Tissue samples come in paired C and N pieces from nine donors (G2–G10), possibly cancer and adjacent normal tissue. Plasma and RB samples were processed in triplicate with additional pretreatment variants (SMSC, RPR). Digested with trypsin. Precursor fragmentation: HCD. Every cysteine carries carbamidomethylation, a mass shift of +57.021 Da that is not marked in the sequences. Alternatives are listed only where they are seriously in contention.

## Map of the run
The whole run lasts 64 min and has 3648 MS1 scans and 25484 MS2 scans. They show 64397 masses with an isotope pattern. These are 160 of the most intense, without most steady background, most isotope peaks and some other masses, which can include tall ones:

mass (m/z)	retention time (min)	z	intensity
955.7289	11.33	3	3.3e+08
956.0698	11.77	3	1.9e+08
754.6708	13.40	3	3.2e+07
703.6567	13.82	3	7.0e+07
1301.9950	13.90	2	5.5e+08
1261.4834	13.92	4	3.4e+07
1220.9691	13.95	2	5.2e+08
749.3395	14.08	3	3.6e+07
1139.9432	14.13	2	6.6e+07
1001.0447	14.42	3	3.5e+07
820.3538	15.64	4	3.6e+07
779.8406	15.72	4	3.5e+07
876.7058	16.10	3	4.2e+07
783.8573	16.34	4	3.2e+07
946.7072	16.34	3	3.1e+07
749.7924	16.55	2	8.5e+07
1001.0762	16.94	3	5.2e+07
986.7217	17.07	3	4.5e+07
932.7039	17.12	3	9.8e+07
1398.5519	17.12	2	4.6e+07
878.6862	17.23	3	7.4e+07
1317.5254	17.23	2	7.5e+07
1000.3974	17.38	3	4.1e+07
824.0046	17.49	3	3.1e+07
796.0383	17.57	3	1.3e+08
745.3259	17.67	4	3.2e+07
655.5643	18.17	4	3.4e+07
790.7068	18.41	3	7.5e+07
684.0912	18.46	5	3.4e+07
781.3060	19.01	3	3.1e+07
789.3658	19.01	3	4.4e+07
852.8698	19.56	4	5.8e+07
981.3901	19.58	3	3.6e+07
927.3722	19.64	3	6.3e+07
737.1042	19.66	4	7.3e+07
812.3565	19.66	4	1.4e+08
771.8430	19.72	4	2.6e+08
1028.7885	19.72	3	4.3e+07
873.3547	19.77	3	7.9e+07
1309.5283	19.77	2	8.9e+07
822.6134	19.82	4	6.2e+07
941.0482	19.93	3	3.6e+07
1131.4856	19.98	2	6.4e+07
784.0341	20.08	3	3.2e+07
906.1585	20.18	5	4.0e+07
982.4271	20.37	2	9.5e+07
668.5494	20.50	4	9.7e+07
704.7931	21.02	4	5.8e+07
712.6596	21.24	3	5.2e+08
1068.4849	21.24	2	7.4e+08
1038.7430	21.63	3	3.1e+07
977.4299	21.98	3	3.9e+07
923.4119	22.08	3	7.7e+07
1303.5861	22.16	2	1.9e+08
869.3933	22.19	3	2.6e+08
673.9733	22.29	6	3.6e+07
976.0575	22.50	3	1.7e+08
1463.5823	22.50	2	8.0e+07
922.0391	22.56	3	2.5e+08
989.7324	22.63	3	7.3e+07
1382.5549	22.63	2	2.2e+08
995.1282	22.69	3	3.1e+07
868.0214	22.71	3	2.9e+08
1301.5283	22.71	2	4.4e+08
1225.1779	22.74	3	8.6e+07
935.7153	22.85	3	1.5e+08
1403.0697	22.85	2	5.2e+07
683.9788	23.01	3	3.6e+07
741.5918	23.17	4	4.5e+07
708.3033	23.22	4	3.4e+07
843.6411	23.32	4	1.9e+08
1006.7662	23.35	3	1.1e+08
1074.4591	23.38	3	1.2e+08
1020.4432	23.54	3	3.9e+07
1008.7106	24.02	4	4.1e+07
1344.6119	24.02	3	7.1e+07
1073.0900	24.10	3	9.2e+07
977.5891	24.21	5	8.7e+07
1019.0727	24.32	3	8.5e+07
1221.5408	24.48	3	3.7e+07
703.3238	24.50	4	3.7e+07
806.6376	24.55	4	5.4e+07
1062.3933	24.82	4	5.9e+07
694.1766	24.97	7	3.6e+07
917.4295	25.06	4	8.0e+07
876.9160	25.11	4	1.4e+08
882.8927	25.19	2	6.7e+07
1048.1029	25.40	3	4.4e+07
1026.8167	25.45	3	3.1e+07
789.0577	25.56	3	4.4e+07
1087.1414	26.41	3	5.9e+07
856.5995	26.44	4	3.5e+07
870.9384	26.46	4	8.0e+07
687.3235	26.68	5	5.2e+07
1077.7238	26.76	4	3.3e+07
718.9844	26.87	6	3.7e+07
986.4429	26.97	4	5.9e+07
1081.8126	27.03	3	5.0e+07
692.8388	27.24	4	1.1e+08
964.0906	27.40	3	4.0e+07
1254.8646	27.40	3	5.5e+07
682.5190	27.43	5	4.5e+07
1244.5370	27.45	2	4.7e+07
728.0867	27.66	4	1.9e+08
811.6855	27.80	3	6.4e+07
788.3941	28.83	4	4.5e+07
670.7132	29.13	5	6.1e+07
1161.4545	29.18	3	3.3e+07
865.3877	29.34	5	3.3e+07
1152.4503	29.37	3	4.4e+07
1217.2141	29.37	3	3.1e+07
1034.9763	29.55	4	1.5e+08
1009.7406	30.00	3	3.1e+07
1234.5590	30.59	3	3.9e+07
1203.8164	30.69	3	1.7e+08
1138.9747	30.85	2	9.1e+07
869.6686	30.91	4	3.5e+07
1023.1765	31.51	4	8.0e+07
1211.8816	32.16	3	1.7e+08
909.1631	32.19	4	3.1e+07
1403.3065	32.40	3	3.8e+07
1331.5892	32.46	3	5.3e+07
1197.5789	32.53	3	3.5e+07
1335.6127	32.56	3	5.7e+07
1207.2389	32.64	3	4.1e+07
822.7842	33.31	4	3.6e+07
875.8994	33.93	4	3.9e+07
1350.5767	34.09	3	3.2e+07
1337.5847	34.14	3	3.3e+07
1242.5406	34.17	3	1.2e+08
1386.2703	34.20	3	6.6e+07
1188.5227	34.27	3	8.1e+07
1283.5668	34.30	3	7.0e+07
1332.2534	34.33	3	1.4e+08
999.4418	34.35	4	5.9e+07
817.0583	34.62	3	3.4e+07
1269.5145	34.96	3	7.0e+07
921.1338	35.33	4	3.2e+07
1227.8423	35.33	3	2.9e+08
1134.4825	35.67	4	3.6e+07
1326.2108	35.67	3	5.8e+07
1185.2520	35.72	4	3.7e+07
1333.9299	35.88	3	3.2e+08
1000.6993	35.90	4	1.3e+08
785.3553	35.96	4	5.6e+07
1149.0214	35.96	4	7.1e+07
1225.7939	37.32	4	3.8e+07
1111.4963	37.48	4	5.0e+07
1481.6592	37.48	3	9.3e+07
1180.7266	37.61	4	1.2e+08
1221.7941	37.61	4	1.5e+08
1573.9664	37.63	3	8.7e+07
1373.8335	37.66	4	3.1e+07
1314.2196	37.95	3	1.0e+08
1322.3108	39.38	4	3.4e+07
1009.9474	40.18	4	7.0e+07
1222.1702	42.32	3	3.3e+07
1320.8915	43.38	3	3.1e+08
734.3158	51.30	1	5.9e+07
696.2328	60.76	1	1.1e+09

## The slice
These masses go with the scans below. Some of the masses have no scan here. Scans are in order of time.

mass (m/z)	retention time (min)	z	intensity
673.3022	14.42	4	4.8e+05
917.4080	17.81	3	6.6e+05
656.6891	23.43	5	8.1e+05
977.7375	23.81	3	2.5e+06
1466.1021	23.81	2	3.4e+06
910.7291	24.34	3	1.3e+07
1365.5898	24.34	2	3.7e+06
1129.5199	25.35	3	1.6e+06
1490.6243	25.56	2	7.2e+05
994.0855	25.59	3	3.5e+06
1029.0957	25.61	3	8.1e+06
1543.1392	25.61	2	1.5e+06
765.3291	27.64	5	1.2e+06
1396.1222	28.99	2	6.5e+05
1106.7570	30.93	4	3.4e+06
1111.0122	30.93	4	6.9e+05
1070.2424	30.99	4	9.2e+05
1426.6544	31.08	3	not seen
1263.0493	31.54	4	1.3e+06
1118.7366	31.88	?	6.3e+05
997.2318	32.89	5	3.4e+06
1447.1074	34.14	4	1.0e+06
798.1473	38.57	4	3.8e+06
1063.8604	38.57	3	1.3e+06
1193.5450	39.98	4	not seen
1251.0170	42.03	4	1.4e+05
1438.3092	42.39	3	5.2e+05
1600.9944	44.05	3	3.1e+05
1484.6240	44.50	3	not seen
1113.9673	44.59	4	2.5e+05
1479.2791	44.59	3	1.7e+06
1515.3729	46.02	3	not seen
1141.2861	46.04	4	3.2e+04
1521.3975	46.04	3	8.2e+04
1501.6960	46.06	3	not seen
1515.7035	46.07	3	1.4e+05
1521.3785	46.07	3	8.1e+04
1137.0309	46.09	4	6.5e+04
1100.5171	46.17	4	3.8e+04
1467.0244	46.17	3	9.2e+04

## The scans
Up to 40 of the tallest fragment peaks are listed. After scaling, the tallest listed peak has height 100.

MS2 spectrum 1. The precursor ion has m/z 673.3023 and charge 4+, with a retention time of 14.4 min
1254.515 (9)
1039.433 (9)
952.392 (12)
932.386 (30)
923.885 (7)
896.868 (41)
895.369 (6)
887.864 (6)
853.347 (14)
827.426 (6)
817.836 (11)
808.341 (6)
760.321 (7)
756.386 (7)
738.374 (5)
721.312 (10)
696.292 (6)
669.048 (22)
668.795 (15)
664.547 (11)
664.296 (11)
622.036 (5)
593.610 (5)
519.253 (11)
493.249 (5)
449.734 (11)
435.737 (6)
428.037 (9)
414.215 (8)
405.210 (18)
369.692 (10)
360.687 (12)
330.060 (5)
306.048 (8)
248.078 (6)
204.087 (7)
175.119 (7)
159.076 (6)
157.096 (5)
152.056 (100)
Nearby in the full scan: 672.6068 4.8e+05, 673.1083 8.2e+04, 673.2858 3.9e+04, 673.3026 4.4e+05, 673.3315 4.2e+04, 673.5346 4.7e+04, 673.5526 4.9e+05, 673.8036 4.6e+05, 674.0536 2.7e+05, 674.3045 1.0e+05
Top hit: TKSPPASSAASADQHSQSGSSSDNTER (prob. 99%)
Explained peaks:
| m/z | ion |
|---|---|
| 175.119 | y_1 |
| 405.210 | y_3 |
| 519.253 | y_4 |
| 721.312 | y_6 |
| 808.341 | y_7 |
| 895.369 | y_8 |
| 952.392 | y_9 |
| 1039.433 | y_10 |
| 1254.515 | y_12 |
| 696.292 | y_13(2+) |
| 760.321 | y_14(2+) |
| 817.836 | y_15(2+) |
| 853.347 | y_16(2+) |
| 896.868 | y_17(2+) |
| 932.386 | y_18(2+) |
| 756.386 | b_8 |
| 827.426 | b_9 |
| 414.215 | b_9(2+) |
| 449.734 | b_10(2+) |
| 493.249 | b_11(2+) |
| 887.864 | y_17-H2O(2+) |
| 923.885 | y_18-NH3(2+) |
| 738.374 | b_8-H2O |
| 369.692 | b_8-H2O(2+) |
| 668.795 | precursor-H2O(4+) |
| 669.048 | precursor-NH3(4+) |
| 159.076 | int AS |

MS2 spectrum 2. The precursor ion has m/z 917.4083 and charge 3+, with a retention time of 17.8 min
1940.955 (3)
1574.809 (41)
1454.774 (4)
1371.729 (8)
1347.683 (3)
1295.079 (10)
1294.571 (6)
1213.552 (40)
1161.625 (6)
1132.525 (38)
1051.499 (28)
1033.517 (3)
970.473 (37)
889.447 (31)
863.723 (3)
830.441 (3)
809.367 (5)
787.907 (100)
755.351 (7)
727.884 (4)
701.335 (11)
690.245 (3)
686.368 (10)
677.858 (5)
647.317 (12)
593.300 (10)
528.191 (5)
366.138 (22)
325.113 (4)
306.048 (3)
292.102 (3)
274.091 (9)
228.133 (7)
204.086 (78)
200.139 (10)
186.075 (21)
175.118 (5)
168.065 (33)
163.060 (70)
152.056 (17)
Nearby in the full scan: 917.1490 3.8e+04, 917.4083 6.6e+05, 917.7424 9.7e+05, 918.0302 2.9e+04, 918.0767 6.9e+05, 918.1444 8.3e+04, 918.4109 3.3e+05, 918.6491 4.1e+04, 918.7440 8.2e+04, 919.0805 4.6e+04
Top hit: NLADKGNQTAAIR plus an N-glycan near 1378 Da; its composition is open (prob. 90%)
Explained peaks:
| m/z | ion |
|---|---|
| 175.118 | y_1 |
| 830.441 | y_8 |
| 228.133 | b_2 |
| 200.139 | a_2 |
| 168.065 | HexNAc-2H2O |
| 186.075 | HexNAc-H2O |
| 204.086 | HexNAc |
| 366.138 | HexHexNAc |
| 528.191 | Hex2HexNAc |
| 593.300 | Y2(3+) |
| 647.317 | Y3(3+) |
| 686.368 | Y0(2+) |
| 701.335 | Y4(3+) |
| 755.351 | Y5(3+) |
| 787.907 | Y1(2+) |
| 889.447 | Y2(2+) |
| 970.473 | Y3(2+) |
| 1051.499 | Y4(2+) |
| 1132.525 | Y5(2+) |
| 1371.729 | Y0 |
| 1574.809 | Y1 |

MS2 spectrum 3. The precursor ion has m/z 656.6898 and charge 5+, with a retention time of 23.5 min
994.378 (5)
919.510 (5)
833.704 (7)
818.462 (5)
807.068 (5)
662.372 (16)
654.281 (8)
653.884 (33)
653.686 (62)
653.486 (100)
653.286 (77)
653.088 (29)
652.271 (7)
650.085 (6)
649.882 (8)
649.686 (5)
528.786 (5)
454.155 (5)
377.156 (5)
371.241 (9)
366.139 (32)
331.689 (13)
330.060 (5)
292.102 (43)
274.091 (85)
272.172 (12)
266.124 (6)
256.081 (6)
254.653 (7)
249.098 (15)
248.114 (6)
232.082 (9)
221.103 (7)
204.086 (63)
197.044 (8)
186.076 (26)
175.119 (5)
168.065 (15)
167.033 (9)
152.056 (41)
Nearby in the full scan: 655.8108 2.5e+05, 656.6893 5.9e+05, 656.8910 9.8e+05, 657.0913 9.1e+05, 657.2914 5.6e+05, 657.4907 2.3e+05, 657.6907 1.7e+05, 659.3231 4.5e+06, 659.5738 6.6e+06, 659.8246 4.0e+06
Top hit: QHQETSACDSPHGEDGPGDFAHTGVPGHVPR (prob. 90%)
Explained peaks:
| m/z | ion |
|---|---|
| 175.119 | y_1 |
| 272.172 | y_2 |
| 371.241 | y_3 |
| 254.653 | y_4(2+) |
| 662.372 | y_6 |
| 331.689 | y_6(2+) |
| 818.462 | y_8 |
| 919.510 | y_9 |
| 528.786 | y_10(2+) |
| 266.124 | b_2 |
| 248.114 | b_2-H2O |
| 249.098 | b_2-NH3 |
| 377.156 | b_3-NH3 |
| 994.378 | b_19-H2O(2+) |
| 653.088 | precursor-H2O(5+) |
| 653.286 | precursor-NH3(5+) |
| 653.486 | precursor-NH3(5+) iso1 |
| 653.686 | precursor-NH3(5+) iso2 |
| 653.884 | precursor-NH3(5+) iso3 |

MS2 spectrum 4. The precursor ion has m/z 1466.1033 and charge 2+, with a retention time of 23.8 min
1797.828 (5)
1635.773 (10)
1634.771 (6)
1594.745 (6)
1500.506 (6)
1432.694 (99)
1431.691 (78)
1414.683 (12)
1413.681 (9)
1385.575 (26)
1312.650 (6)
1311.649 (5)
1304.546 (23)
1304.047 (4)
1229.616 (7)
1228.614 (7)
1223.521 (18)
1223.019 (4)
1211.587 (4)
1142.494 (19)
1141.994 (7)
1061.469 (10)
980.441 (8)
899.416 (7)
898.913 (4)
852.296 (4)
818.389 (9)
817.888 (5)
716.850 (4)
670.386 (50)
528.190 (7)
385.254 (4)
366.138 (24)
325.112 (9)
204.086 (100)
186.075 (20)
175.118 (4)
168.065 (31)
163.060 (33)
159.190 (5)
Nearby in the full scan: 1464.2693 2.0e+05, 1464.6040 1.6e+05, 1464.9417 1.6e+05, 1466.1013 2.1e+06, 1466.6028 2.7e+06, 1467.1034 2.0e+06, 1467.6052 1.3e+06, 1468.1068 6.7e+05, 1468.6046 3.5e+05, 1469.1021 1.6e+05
Top hit: ENISDPTSPLR carrying about 1703 Da of N-glycan of unsettled composition (prob. 90%)
Explained peaks:
| m/z | ion |
|---|---|
| 175.118 | y_1 |
| 385.254 | y_3 |
| 670.386 | y_6 |
| 168.065 | HexNAc-2H2O |
| 186.075 | HexNAc-H2O |
| 204.086 | HexNAc |
| 366.138 | HexHexNAc |
| 528.190 | Hex2HexNAc |
| 817.888 | Y2(2+) |
| 898.913 | Y3(2+) |
| 1228.614 | Y0 |
| 1431.691 | Y1 |
| 1634.771 | Y2 |
| 818.389 | Y2(2+) iso1 |
| 899.416 | Y3(2+) iso1 |
| 1229.616 | Y0 iso1 |
| 1432.694 | Y1 iso1 |
| 1635.773 | Y2 iso1 |

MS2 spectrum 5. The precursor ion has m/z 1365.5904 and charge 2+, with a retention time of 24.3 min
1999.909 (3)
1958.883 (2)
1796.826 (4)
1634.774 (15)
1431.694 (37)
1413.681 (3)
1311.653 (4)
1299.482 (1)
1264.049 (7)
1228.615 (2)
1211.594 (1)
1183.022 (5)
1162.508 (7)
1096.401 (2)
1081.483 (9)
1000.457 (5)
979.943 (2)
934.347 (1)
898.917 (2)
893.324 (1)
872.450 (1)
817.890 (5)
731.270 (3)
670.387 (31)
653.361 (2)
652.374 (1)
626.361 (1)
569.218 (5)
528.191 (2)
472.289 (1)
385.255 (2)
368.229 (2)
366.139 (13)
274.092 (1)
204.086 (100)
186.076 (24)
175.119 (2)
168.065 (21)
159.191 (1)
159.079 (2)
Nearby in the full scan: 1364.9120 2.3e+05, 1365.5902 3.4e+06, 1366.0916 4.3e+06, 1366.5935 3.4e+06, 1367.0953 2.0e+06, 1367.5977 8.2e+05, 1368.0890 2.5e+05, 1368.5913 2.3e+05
Top hit: EN[+1501.5553]ISDPTSPLR (prob. 90%)
Explained peaks:
| m/z | ion |
|---|---|
| 175.119 | y_1 |
| 385.255 | y_3 |
| 472.289 | y_4 |
| 670.387 | y_6 |
| 872.450 | y_8 |
| 368.229 | y_3-NH3 |
| 652.374 | y_6-H2O |
| 653.361 | y_6-NH3 |
| 168.065 | HexNAc-2H2O |
| 186.076 | HexNAc-H2O |
| 204.086 | HexNAc |
| 366.139 | HexHexNAc |
| 528.191 | Hex2HexNAc |
| 817.890 | Y2(2+) |
| 898.917 | Y3(2+) |
| 979.943 | Y4(2+) |
| 1228.615 | Y0 |
| 1431.694 | Y1 |
| 1634.774 | Y2 |
| 1796.826 | Y3 |
| 1958.883 | Y4 |

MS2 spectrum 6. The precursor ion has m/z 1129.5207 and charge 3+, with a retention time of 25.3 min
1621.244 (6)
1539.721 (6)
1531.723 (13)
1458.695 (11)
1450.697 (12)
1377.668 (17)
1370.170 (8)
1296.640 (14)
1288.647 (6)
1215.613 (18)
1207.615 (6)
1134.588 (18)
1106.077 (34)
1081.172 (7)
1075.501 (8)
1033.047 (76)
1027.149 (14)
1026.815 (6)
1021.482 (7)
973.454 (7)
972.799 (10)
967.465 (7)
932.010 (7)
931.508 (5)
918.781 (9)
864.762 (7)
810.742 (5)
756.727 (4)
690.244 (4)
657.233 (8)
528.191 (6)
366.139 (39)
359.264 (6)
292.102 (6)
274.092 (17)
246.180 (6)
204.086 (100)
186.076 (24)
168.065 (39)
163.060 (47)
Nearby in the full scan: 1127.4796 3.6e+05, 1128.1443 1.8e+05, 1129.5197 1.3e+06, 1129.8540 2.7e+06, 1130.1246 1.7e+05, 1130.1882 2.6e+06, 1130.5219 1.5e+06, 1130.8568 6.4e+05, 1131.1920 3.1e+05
Top hit: unknown

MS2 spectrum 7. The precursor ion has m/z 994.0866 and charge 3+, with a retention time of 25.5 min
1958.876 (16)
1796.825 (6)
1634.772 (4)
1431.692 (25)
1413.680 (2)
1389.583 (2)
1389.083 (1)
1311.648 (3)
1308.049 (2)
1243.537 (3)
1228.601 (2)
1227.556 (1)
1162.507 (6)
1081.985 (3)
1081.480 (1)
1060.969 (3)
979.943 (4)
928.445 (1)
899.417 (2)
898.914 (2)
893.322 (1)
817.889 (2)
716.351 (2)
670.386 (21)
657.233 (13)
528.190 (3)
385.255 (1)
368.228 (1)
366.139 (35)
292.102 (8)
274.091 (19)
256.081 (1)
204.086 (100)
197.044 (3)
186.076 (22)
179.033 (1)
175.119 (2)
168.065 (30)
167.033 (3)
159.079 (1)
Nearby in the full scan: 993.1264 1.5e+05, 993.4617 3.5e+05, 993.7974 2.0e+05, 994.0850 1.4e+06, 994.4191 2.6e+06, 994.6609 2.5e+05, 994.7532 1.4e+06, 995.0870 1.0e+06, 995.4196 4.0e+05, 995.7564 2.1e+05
Top hit: EN[+1751.6242]ISDPTSPLR (prob. 90%)
Explained peaks:
| m/z | ion |
|---|---|
| 175.119 | y_1 |
| 385.255 | y_3 |
| 670.386 | y_6 |
| 368.228 | y_3-NH3 |
| 168.065 | HexNAc-2H2O |
| 186.076 | HexNAc-H2O |
| 204.086 | HexNAc |
| 274.091 | NeuAc-H2O |
| 292.102 | NeuAc |
| 366.139 | HexHexNAc |
| 528.190 | Hex2HexNAc |
| 657.233 | HexHexNAcNeuAc |
| 716.351 | Y1(2+) |
| 817.889 | Y2(2+) |
| 898.914 | Y3(2+) |
| 979.943 | Y4(2+) |
| 1060.969 | Y5(2+) |
| 1228.601 | Y0 |
| 1431.692 | Y1 |
| 1634.772 | Y2 |
| 1796.825 | Y3 |
| 1958.876 | Y4 |
| 899.417 | Y3(2+) iso1 |

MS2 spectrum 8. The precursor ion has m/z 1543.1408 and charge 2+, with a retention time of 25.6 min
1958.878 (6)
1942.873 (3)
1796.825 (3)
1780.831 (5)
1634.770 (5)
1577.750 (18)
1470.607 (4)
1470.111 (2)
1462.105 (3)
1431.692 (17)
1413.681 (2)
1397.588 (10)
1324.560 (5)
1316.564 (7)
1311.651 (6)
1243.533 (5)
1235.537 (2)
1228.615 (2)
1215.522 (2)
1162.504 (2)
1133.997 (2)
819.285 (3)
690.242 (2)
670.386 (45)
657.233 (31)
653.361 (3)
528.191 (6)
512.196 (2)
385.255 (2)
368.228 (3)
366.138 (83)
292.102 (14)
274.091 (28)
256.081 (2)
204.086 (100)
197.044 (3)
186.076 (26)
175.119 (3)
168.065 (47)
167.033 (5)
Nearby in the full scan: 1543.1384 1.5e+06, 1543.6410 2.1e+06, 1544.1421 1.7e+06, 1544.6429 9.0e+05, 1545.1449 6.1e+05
Top hit: EN[+1856.6556]ISDPTSPLR (prob. 90%)
Explained peaks:
| m/z | ion |
|---|---|
| 175.119 | y_1 |
| 385.255 | y_3 |
| 670.386 | y_6 |
| 368.228 | y_3-NH3 |
| 653.361 | y_6-NH3 |
| 168.065 | HexNAc-2H2O |
| 186.076 | HexNAc-H2O |
| 204.086 | HexNAc |
| 274.091 | NeuAc-H2O |
| 292.102 | NeuAc |
| 366.138 | HexHexNAc |
| 512.196 | HexHexNAcFuc |
| 528.191 | Hex2HexNAc |
| 657.233 | HexHexNAcNeuAc |
| 1228.615 | Y0 |
| 1431.692 | Y1 |
| 1577.750 | Y1+Fuc |
| 1634.770 | Y2 |
| 1780.831 | Y2+Fuc |
| 1796.825 | Y3 |
| 1958.878 | Y4 |

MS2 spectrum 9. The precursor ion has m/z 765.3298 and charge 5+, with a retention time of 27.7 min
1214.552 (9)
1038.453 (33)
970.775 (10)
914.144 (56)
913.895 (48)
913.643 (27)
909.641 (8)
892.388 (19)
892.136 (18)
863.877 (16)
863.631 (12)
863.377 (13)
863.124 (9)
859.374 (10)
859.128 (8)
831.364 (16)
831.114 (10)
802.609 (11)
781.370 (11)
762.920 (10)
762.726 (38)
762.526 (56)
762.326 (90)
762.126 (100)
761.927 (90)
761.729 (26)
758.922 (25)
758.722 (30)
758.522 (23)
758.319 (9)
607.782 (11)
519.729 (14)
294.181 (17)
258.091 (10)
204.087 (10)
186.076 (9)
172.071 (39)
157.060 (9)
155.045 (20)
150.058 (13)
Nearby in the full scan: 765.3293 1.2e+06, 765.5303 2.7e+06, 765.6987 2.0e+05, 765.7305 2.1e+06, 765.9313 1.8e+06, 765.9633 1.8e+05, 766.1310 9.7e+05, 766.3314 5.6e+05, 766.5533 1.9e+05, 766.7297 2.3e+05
Top hit: GNSDQDSFLHENSLHQEESQKENMPCGETAEFK (prob. 60%)
Explained peaks:
| m/z | ion |
|---|---|
| 294.181 | y_2 |
| 781.370 | y_7 |
| 1038.453 | y_9 |
| 519.729 | y_9(2+) |
| 172.071 | b_2 |
| 762.326 | y_13-NH3(2+) |
| 155.045 | b_2-NH3 |
| 761.729 | precursor-H2O(5+) |
| 761.927 | precursor-NH3(5+) |
| 762.126 | precursor-NH3(5+) iso1 |

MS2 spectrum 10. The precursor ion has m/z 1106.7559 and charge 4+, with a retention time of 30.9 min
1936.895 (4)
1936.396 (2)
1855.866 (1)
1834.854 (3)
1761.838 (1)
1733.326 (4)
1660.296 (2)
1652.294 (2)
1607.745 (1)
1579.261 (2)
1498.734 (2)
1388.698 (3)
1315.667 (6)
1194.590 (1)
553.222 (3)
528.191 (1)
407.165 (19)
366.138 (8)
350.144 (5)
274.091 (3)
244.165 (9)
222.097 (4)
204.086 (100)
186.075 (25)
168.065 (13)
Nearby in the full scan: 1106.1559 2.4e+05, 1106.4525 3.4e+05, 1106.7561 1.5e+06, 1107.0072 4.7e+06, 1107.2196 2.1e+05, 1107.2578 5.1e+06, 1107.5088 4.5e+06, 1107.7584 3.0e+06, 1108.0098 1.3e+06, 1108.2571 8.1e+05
Top hit: unassigned

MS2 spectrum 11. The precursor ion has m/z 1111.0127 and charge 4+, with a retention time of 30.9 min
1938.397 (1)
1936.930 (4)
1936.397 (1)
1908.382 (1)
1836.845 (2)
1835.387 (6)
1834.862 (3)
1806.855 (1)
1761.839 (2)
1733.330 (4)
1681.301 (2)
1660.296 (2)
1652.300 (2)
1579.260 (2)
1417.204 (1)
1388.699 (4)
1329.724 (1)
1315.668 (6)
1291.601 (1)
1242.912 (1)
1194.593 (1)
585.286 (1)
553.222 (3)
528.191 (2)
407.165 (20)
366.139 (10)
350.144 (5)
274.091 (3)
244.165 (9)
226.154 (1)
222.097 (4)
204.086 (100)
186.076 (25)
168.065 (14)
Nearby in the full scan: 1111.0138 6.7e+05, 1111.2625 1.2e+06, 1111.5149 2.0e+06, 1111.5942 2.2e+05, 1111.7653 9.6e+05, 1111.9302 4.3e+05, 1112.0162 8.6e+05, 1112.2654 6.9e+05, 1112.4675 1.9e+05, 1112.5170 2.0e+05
Top hit: not identified

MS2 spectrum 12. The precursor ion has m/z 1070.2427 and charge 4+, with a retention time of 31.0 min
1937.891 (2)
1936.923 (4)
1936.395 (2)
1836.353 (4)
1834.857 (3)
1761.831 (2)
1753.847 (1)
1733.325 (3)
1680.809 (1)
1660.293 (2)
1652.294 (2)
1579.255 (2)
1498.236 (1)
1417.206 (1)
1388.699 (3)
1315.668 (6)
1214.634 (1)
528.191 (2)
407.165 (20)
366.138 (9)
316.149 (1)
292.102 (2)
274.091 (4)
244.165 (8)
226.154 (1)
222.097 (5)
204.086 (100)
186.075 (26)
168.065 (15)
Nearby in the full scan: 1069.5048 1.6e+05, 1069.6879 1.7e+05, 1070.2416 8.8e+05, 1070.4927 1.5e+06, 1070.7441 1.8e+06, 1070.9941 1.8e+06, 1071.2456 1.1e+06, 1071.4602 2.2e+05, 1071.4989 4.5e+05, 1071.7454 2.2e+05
Top hit: unidentified

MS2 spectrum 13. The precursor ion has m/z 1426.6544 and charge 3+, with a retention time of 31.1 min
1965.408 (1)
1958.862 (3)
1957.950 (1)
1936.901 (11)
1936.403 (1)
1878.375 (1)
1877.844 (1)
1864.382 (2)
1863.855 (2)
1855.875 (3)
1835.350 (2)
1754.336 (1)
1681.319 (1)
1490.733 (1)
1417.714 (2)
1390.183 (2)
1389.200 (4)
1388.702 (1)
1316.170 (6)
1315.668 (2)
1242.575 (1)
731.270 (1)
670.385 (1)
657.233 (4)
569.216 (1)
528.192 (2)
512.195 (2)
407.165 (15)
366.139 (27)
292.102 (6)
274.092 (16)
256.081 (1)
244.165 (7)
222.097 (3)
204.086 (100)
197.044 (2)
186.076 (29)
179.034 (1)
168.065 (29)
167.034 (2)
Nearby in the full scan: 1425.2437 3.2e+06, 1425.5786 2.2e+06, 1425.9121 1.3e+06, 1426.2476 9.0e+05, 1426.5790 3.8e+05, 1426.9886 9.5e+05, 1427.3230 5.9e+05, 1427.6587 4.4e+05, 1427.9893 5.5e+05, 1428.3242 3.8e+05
Top hit: none found

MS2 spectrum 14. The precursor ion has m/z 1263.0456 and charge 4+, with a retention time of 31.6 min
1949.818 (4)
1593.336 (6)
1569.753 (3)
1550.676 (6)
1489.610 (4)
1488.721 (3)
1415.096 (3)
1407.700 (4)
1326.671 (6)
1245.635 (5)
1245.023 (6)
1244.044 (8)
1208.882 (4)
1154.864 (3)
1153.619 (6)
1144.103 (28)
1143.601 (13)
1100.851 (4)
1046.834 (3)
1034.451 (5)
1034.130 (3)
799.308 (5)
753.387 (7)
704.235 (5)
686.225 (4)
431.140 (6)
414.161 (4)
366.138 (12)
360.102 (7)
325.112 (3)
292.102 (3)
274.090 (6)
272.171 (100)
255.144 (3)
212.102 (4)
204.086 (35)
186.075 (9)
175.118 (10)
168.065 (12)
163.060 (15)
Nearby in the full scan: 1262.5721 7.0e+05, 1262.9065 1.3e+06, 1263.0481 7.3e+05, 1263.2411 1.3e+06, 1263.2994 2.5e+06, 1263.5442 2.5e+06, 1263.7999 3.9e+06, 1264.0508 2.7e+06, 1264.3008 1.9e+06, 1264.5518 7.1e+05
Top hit: unassigned

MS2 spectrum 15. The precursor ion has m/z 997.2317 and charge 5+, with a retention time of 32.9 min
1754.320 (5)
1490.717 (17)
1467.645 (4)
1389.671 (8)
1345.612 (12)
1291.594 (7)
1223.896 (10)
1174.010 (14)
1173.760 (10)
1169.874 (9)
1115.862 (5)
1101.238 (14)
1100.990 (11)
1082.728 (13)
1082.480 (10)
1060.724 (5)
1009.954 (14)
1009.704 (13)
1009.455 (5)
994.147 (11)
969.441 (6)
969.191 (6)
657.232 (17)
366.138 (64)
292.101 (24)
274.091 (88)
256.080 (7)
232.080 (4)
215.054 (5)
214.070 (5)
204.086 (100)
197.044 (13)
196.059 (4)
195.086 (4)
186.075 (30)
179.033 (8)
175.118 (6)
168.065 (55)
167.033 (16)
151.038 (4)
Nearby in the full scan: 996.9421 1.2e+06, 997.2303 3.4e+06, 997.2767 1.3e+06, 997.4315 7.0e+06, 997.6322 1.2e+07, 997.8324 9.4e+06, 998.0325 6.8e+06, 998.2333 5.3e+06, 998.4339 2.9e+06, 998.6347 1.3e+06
Top hit: unidentified

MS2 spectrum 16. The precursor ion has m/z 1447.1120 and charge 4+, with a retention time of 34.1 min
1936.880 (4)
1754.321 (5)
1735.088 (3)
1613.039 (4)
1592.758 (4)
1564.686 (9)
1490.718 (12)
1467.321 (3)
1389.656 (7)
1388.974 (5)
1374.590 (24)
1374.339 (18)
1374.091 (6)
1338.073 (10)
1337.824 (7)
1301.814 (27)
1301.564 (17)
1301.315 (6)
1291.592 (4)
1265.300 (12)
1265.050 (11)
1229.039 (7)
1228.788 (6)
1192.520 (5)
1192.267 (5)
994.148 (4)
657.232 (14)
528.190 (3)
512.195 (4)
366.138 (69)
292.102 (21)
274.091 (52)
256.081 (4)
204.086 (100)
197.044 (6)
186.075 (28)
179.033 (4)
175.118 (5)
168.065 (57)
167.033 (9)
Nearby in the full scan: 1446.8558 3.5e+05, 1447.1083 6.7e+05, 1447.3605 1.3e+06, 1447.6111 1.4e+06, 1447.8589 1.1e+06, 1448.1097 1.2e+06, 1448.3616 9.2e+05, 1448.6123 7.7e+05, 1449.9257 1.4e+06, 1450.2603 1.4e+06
Top hit: no confident match

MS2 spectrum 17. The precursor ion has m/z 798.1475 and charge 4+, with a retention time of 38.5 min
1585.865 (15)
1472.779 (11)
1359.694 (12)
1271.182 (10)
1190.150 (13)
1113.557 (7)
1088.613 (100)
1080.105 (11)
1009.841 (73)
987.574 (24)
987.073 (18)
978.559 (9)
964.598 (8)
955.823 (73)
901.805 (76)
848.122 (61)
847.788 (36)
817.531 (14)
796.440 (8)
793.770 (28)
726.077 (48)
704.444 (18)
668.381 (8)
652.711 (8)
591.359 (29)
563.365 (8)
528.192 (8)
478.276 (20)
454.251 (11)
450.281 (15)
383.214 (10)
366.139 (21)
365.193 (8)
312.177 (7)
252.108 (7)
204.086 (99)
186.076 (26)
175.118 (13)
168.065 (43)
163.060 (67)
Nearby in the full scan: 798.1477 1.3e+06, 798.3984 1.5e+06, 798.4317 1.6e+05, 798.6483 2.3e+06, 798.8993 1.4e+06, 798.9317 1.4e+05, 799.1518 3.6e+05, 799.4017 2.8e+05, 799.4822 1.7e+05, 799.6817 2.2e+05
Top hit: ILNHLLLFVN[+1216.4229]QTLAAHR (prob. 90%)
Explained peaks:
| m/z | ion |
|---|---|
| 175.118 | y_1 |
| 312.177 | y_2 |
| 383.214 | y_3 |
| 454.251 | y_4 |
| 668.381 | y_6 |
| 796.440 | y_7 |
| 478.276 | b_4 |
| 591.359 | b_5 |
| 704.444 | b_6 |
| 817.531 | b_7 |
| 964.598 | b_8 |
| 450.281 | a_4 |
| 563.365 | a_5 |
| 168.065 | HexNAc-2H2O |
| 186.076 | HexNAc-H2O |
| 204.086 | HexNAc |
| 366.139 | HexHexNAc |
| 528.192 | Hex2HexNAc |
| 726.077 | Y1(3+) |
| 793.770 | Y2(3+) |
| 847.788 | Y3(3+) |
| 901.805 | Y4(3+) |
| 955.823 | Y5(3+) |
| 987.073 | Y0(2+) |
| 1088.613 | Y1(2+) |
| 1190.150 | Y2(2+) |
| 1271.182 | Y3(2+) |
| 252.108 | int NH |
| 365.193 | int LNH |
| 848.122 | Y3(3+) iso1 |
| 987.574 | Y0(2+) iso1 |

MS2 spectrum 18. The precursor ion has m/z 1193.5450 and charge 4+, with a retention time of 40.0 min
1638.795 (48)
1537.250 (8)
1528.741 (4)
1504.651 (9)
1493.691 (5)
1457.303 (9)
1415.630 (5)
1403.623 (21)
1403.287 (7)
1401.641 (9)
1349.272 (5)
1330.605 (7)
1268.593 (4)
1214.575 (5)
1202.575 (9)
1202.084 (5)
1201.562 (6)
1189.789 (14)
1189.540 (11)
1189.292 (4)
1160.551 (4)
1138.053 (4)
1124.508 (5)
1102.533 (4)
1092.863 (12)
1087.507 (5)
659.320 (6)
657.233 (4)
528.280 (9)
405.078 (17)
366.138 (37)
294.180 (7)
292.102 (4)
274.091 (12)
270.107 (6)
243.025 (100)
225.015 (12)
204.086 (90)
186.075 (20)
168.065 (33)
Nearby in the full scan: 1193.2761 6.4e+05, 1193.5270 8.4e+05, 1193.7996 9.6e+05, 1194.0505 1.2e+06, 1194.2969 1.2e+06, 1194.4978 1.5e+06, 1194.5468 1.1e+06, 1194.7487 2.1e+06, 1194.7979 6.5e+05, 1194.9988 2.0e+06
Top hit: unknown

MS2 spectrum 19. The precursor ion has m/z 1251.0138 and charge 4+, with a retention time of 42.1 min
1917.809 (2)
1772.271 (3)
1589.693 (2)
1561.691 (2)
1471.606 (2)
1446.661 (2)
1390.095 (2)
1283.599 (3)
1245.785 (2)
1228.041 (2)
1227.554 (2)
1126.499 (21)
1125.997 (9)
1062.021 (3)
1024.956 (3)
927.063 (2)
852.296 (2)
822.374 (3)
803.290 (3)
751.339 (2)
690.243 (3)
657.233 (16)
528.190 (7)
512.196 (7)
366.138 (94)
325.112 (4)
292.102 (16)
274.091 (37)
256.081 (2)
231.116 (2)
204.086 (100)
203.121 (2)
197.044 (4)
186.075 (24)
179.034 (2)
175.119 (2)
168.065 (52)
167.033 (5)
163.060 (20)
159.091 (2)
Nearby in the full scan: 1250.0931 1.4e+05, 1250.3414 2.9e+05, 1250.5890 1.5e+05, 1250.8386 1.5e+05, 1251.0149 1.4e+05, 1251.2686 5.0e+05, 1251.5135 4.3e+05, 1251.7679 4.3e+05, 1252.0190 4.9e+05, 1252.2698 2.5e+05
Top hit: unidentified

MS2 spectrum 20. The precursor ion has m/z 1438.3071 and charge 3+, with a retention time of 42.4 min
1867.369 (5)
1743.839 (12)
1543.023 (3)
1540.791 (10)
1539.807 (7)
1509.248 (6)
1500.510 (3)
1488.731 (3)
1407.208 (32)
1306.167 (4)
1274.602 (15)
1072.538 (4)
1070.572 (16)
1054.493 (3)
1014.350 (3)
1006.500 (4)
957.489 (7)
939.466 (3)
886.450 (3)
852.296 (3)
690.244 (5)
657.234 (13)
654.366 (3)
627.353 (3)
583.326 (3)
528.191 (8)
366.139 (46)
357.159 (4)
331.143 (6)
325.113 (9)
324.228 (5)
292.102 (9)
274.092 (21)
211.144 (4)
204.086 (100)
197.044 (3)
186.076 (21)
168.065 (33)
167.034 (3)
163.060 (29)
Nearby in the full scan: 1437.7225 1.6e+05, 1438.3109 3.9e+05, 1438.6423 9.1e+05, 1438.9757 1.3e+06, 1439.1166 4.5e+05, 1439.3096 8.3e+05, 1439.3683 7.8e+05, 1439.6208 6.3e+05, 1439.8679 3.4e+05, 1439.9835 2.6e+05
Top hit: unknown

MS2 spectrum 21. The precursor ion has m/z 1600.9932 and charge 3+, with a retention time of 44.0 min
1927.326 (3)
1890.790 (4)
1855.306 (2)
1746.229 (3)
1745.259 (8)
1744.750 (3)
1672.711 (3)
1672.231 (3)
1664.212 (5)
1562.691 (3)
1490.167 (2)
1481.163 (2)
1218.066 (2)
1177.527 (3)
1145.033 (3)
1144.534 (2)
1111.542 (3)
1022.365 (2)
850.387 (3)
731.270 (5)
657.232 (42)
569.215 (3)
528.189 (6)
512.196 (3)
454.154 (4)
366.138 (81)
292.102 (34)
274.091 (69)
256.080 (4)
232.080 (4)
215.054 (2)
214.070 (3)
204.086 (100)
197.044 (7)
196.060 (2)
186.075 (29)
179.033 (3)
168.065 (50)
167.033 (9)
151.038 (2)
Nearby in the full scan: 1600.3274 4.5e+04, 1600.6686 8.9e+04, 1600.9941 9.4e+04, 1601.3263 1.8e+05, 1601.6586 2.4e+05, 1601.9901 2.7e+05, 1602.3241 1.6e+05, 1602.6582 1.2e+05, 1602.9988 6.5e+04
Top hit: unknown

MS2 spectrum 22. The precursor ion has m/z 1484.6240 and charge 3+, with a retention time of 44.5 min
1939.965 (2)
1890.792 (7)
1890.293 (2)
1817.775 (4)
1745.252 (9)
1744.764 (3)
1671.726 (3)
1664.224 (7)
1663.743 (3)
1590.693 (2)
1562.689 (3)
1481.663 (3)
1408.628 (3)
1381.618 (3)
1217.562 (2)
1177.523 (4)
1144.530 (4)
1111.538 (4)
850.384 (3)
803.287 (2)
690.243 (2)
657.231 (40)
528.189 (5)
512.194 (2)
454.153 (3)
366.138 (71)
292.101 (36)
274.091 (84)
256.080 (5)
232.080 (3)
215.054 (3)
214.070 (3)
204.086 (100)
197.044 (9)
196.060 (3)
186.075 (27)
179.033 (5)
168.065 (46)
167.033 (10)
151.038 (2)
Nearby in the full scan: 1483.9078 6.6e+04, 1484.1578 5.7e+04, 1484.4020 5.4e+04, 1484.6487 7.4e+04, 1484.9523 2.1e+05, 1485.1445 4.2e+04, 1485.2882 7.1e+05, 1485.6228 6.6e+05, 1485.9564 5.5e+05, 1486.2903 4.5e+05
Top hit: not identified

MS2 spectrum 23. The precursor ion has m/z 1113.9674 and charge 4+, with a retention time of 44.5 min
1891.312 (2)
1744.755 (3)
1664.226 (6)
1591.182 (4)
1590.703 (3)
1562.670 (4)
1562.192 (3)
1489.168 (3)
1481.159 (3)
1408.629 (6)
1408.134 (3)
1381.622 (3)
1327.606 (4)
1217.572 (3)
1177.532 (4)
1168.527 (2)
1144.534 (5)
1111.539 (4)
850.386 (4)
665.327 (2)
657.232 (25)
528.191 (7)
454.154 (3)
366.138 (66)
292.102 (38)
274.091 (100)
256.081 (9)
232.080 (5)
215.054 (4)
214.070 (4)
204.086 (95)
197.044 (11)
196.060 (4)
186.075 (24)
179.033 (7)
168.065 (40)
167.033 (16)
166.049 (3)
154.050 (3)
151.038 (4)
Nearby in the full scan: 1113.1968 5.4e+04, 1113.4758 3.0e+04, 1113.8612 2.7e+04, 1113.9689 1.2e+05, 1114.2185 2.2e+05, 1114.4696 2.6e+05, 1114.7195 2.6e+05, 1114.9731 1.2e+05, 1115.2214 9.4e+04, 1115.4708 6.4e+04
Top hit: no peptide assigned

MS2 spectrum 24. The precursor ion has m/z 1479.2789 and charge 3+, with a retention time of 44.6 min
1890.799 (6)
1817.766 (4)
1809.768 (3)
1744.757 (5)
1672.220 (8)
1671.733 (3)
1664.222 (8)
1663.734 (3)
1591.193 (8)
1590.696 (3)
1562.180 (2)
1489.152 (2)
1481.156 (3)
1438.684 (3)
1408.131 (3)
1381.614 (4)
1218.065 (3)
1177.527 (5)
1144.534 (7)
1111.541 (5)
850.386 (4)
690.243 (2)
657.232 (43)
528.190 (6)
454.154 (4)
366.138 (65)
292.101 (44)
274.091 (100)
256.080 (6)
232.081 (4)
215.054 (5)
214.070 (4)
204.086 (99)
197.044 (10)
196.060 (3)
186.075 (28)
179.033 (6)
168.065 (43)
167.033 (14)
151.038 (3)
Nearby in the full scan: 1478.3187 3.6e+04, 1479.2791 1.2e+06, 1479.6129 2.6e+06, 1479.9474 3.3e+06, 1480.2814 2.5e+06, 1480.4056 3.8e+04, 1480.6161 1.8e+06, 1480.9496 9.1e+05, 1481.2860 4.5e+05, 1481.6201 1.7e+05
Top hit: no reliable match

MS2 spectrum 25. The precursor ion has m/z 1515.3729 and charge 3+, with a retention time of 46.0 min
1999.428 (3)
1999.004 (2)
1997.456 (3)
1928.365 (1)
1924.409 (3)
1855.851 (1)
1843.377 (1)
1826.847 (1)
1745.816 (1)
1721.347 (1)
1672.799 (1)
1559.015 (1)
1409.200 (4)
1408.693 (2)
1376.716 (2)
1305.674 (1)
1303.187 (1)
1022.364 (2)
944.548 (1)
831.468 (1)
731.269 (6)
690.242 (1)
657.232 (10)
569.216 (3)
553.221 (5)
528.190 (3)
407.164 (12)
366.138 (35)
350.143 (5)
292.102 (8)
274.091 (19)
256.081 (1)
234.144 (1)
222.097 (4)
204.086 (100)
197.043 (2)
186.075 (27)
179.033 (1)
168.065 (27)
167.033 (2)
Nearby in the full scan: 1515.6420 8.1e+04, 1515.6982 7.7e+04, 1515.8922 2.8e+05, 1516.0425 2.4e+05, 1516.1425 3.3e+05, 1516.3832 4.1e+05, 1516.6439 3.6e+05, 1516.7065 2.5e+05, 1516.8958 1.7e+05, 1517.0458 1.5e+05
Top hit: unassigned

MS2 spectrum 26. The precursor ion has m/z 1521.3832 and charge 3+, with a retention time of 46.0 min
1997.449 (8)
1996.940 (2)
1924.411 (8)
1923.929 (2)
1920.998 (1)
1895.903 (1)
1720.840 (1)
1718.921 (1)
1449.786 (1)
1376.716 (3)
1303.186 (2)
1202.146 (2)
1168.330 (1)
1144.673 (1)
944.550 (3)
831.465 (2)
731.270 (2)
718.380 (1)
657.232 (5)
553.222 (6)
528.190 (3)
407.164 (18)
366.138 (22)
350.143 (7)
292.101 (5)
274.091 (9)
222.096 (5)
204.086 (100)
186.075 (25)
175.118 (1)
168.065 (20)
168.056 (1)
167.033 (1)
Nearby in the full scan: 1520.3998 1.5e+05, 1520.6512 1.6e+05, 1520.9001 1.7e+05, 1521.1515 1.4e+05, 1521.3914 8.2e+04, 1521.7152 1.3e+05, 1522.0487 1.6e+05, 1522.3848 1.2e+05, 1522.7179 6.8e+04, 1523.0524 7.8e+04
Top hit: unidentified

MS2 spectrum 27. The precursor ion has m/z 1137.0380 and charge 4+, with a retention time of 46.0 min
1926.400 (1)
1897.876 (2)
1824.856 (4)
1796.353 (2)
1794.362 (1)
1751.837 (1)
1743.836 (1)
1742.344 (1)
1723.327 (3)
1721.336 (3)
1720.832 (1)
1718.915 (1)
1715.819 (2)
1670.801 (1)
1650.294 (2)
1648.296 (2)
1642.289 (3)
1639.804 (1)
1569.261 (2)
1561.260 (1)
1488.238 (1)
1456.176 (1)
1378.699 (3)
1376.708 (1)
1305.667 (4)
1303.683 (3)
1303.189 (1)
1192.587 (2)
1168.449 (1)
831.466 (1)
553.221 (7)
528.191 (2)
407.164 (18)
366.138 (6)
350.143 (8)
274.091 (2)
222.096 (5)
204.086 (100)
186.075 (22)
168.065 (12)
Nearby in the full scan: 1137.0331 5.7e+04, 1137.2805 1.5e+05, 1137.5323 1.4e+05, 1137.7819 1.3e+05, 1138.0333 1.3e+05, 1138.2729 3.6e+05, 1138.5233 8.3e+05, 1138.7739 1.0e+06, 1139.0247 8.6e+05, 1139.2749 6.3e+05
Top hit: no peptide assigned

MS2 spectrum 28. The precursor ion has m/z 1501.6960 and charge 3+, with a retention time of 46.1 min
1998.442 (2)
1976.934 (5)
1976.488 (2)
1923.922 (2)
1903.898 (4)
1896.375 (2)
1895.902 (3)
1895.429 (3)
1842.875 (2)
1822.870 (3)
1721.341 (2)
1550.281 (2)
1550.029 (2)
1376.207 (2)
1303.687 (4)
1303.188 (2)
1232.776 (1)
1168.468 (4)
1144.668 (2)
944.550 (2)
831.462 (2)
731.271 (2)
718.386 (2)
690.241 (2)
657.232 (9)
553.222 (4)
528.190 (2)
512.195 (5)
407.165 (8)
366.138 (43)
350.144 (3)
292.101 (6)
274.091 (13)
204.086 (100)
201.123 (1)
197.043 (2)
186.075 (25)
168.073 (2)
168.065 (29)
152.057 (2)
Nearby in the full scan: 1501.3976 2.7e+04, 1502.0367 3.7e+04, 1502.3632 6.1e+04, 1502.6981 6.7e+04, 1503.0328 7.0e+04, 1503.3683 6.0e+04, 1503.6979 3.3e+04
Top hit: LSLLEEPGN[+2100.7615]GTFTVILNQLTSR (prob. 90%)
Explained peaks:
| m/z | ion |
|---|---|
| 718.386 | y_6 |
| 831.462 | y_7 |
| 944.550 | y_8 |
| 1144.668 | y_10 |
| 201.123 | b_2 |
| 168.065 | HexNAc-2H2O |
| 186.075 | HexNAc-H2O |
| 204.086 | HexNAc |
| 274.091 | NeuAc-H2O |
| 292.101 | NeuAc |
| 366.138 | HexHexNAc |
| 512.195 | HexHexNAcFuc |
| 528.190 | Hex2HexNAc |
| 657.232 | HexHexNAcNeuAc |
| 1303.188 | Y1(2+) |
| 1376.207 | Y1+Fuc(2+) |
| 1303.687 | Y1(2+) iso1 |

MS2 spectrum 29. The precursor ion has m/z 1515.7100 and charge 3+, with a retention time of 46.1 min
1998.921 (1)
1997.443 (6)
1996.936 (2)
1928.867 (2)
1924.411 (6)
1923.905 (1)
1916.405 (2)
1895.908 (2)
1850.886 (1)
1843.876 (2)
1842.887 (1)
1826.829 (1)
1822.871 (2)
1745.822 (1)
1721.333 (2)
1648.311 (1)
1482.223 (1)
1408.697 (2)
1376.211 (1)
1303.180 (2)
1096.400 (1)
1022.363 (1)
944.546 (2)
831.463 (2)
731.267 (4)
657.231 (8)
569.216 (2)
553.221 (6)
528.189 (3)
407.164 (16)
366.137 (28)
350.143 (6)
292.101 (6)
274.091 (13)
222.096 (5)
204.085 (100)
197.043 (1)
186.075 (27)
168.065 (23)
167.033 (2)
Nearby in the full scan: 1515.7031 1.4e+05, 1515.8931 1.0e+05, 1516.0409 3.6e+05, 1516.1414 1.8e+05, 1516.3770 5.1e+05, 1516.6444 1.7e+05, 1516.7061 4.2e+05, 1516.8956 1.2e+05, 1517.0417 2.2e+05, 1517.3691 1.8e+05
Top hit: none found

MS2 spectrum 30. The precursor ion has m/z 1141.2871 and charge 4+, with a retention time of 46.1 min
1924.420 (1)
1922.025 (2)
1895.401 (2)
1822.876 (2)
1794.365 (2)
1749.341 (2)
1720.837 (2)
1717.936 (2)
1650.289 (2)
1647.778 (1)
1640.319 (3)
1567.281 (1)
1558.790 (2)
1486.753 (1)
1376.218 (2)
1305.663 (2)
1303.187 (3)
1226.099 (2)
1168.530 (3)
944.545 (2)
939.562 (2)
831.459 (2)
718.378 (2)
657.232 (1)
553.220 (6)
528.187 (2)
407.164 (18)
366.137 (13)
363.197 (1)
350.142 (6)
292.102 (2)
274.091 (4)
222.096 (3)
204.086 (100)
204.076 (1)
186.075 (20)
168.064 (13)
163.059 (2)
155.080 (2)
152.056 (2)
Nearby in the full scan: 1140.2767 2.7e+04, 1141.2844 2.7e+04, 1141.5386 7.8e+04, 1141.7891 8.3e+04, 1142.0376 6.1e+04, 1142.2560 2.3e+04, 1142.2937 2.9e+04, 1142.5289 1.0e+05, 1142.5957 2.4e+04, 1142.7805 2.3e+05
Top hit: LSLLEEPGNGTFTVILNQLTSR plus an N-glycan near 2159 Da; its composition is open, taking the precursor as the M+1 isotope peak (prob. 90%)
Explained peaks:
| m/z | ion |
|---|---|
| 363.197 | y_3 |
| 718.378 | y_6 |
| 831.459 | y_7 |
| 944.545 | y_8 |
| 1717.936 | y_16 |
| 168.064 | HexNAc-2H2O |
| 186.075 | HexNAc-H2O |
| 204.086 | HexNAc |
| 366.137 | HexHexNAc |
| 528.187 | Hex2HexNAc |
| 1303.187 | Y1(2+) |
| 1376.218 | Y1+Fuc(2+) |
| 1647.778 | Y5(2+) |
| 155.080 | int PG |

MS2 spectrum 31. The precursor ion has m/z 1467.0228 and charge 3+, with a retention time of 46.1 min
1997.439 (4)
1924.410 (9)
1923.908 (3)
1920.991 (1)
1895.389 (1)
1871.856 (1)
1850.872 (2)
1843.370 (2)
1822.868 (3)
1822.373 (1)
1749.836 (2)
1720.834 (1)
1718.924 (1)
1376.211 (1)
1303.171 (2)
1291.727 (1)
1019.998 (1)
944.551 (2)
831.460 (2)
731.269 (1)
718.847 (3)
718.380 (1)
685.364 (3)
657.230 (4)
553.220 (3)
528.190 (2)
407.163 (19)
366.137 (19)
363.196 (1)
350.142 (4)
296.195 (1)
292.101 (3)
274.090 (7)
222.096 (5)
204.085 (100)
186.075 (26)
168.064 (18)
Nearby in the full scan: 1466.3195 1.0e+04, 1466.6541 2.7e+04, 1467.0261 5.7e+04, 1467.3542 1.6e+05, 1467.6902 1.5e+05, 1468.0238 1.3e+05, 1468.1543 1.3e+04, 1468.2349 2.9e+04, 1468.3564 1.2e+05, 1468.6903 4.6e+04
Top hit: LSLLEEPGNGTFTVILNQLTSR, glycosylated (about 1997 Da of glycan, composition uncertain) (prob. 90%)
Explained peaks:
| m/z | ion |
|---|---|
| 363.196 | y_3 |
| 718.380 | y_6 |
| 831.460 | y_7 |
| 944.551 | y_8 |
| 1291.727 | y_11 |
| 685.364 | b_6 |
| 296.195 | b_3-H2O |
| 168.064 | HexNAc-2H2O |
| 186.075 | HexNAc-H2O |
| 204.085 | HexNAc |
| 366.137 | HexHexNAc |
| 528.190 | Hex2HexNAc |
| 1303.171 | Y1(2+) |
| 1376.211 | Y1+Fuc(2+) |

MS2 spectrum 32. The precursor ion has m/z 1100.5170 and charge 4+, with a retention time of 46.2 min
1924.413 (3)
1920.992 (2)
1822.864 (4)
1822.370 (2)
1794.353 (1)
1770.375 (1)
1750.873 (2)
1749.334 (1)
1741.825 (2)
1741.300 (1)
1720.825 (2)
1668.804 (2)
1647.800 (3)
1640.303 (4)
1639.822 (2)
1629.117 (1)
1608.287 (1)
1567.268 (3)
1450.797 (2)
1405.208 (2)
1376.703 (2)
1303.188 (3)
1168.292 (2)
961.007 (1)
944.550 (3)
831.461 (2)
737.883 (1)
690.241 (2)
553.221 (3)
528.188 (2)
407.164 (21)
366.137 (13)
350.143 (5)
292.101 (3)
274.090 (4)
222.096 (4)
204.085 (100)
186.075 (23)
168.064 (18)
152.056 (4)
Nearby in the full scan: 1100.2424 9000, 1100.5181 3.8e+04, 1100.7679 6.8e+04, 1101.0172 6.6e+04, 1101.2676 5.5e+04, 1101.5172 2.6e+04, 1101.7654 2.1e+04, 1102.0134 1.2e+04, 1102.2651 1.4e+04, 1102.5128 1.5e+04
Top hit: no peptide assigned

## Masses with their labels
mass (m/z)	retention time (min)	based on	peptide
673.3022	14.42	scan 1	TKSPPASSAASADQHSQSGSSSDNTER
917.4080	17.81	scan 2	NLADKGNQTAAIR with an N-glycan of about 1378 Da, composition not settled
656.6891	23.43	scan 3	QHQETSACDSPHGEDGPGDFAHTGVPGHVPR
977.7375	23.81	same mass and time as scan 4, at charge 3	ENISDPTSPLR plus an N-glycan near 1703 Da; its composition is open
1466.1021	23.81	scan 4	ENISDPTSPLR carrying about 1703 Da of N-glycan of unsettled composition
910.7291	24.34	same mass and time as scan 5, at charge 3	EN[+1501.5553]ISDPTSPLR
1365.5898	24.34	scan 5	EN[+1501.5553]ISDPTSPLR
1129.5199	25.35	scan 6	unknown
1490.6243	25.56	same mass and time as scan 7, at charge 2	EN[+1751.6242]ISDPTSPLR
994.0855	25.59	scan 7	EN[+1751.6242]ISDPTSPLR
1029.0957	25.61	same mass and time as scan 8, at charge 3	EN[+1856.6556]ISDPTSPLR
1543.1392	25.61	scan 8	EN[+1856.6556]ISDPTSPLR
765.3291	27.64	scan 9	GNSDQDSFLHENSLHQEESQKENMPCGETAEFK (uncertain)
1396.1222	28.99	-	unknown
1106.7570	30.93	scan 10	unknown
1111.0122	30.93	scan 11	unknown
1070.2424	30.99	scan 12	unknown
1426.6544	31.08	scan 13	unknown
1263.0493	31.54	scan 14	unknown
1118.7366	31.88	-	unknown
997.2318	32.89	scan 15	unknown
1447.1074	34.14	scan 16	unknown
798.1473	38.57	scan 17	ILNHLLLFVN[+1216.4229]QTLAAHR
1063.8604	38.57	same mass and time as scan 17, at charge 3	ILNHLLLFVN[+1216.4229]QTLAAHR
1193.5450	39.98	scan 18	unknown
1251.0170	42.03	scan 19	unknown
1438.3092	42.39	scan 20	unknown
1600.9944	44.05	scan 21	unknown
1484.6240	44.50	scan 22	unknown
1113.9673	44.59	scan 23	unknown
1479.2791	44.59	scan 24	unknown
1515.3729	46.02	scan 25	unknown
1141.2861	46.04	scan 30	LSLLEEPGNGTFTVILNQLTSR, glycosylated (about 2159 Da of glycan, composition uncertain), taking the precursor as the M+1 isotope peak
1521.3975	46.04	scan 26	unknown
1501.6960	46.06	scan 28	LSLLEEPGN[+2100.7615]GTFTVILNQLTSR
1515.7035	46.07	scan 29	unknown
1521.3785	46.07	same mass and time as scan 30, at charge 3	LSLLEEPGNGTFTVILNQLTSR plus an N-glycan near 2159 Da; its composition is open, taking the precursor as the M+1 isotope peak
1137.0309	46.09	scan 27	unknown
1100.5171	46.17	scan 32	unknown
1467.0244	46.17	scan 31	LSLLEEPGNGTFTVILNQLTSR, glycosylated (about 1997 Da of glycan, composition uncertain)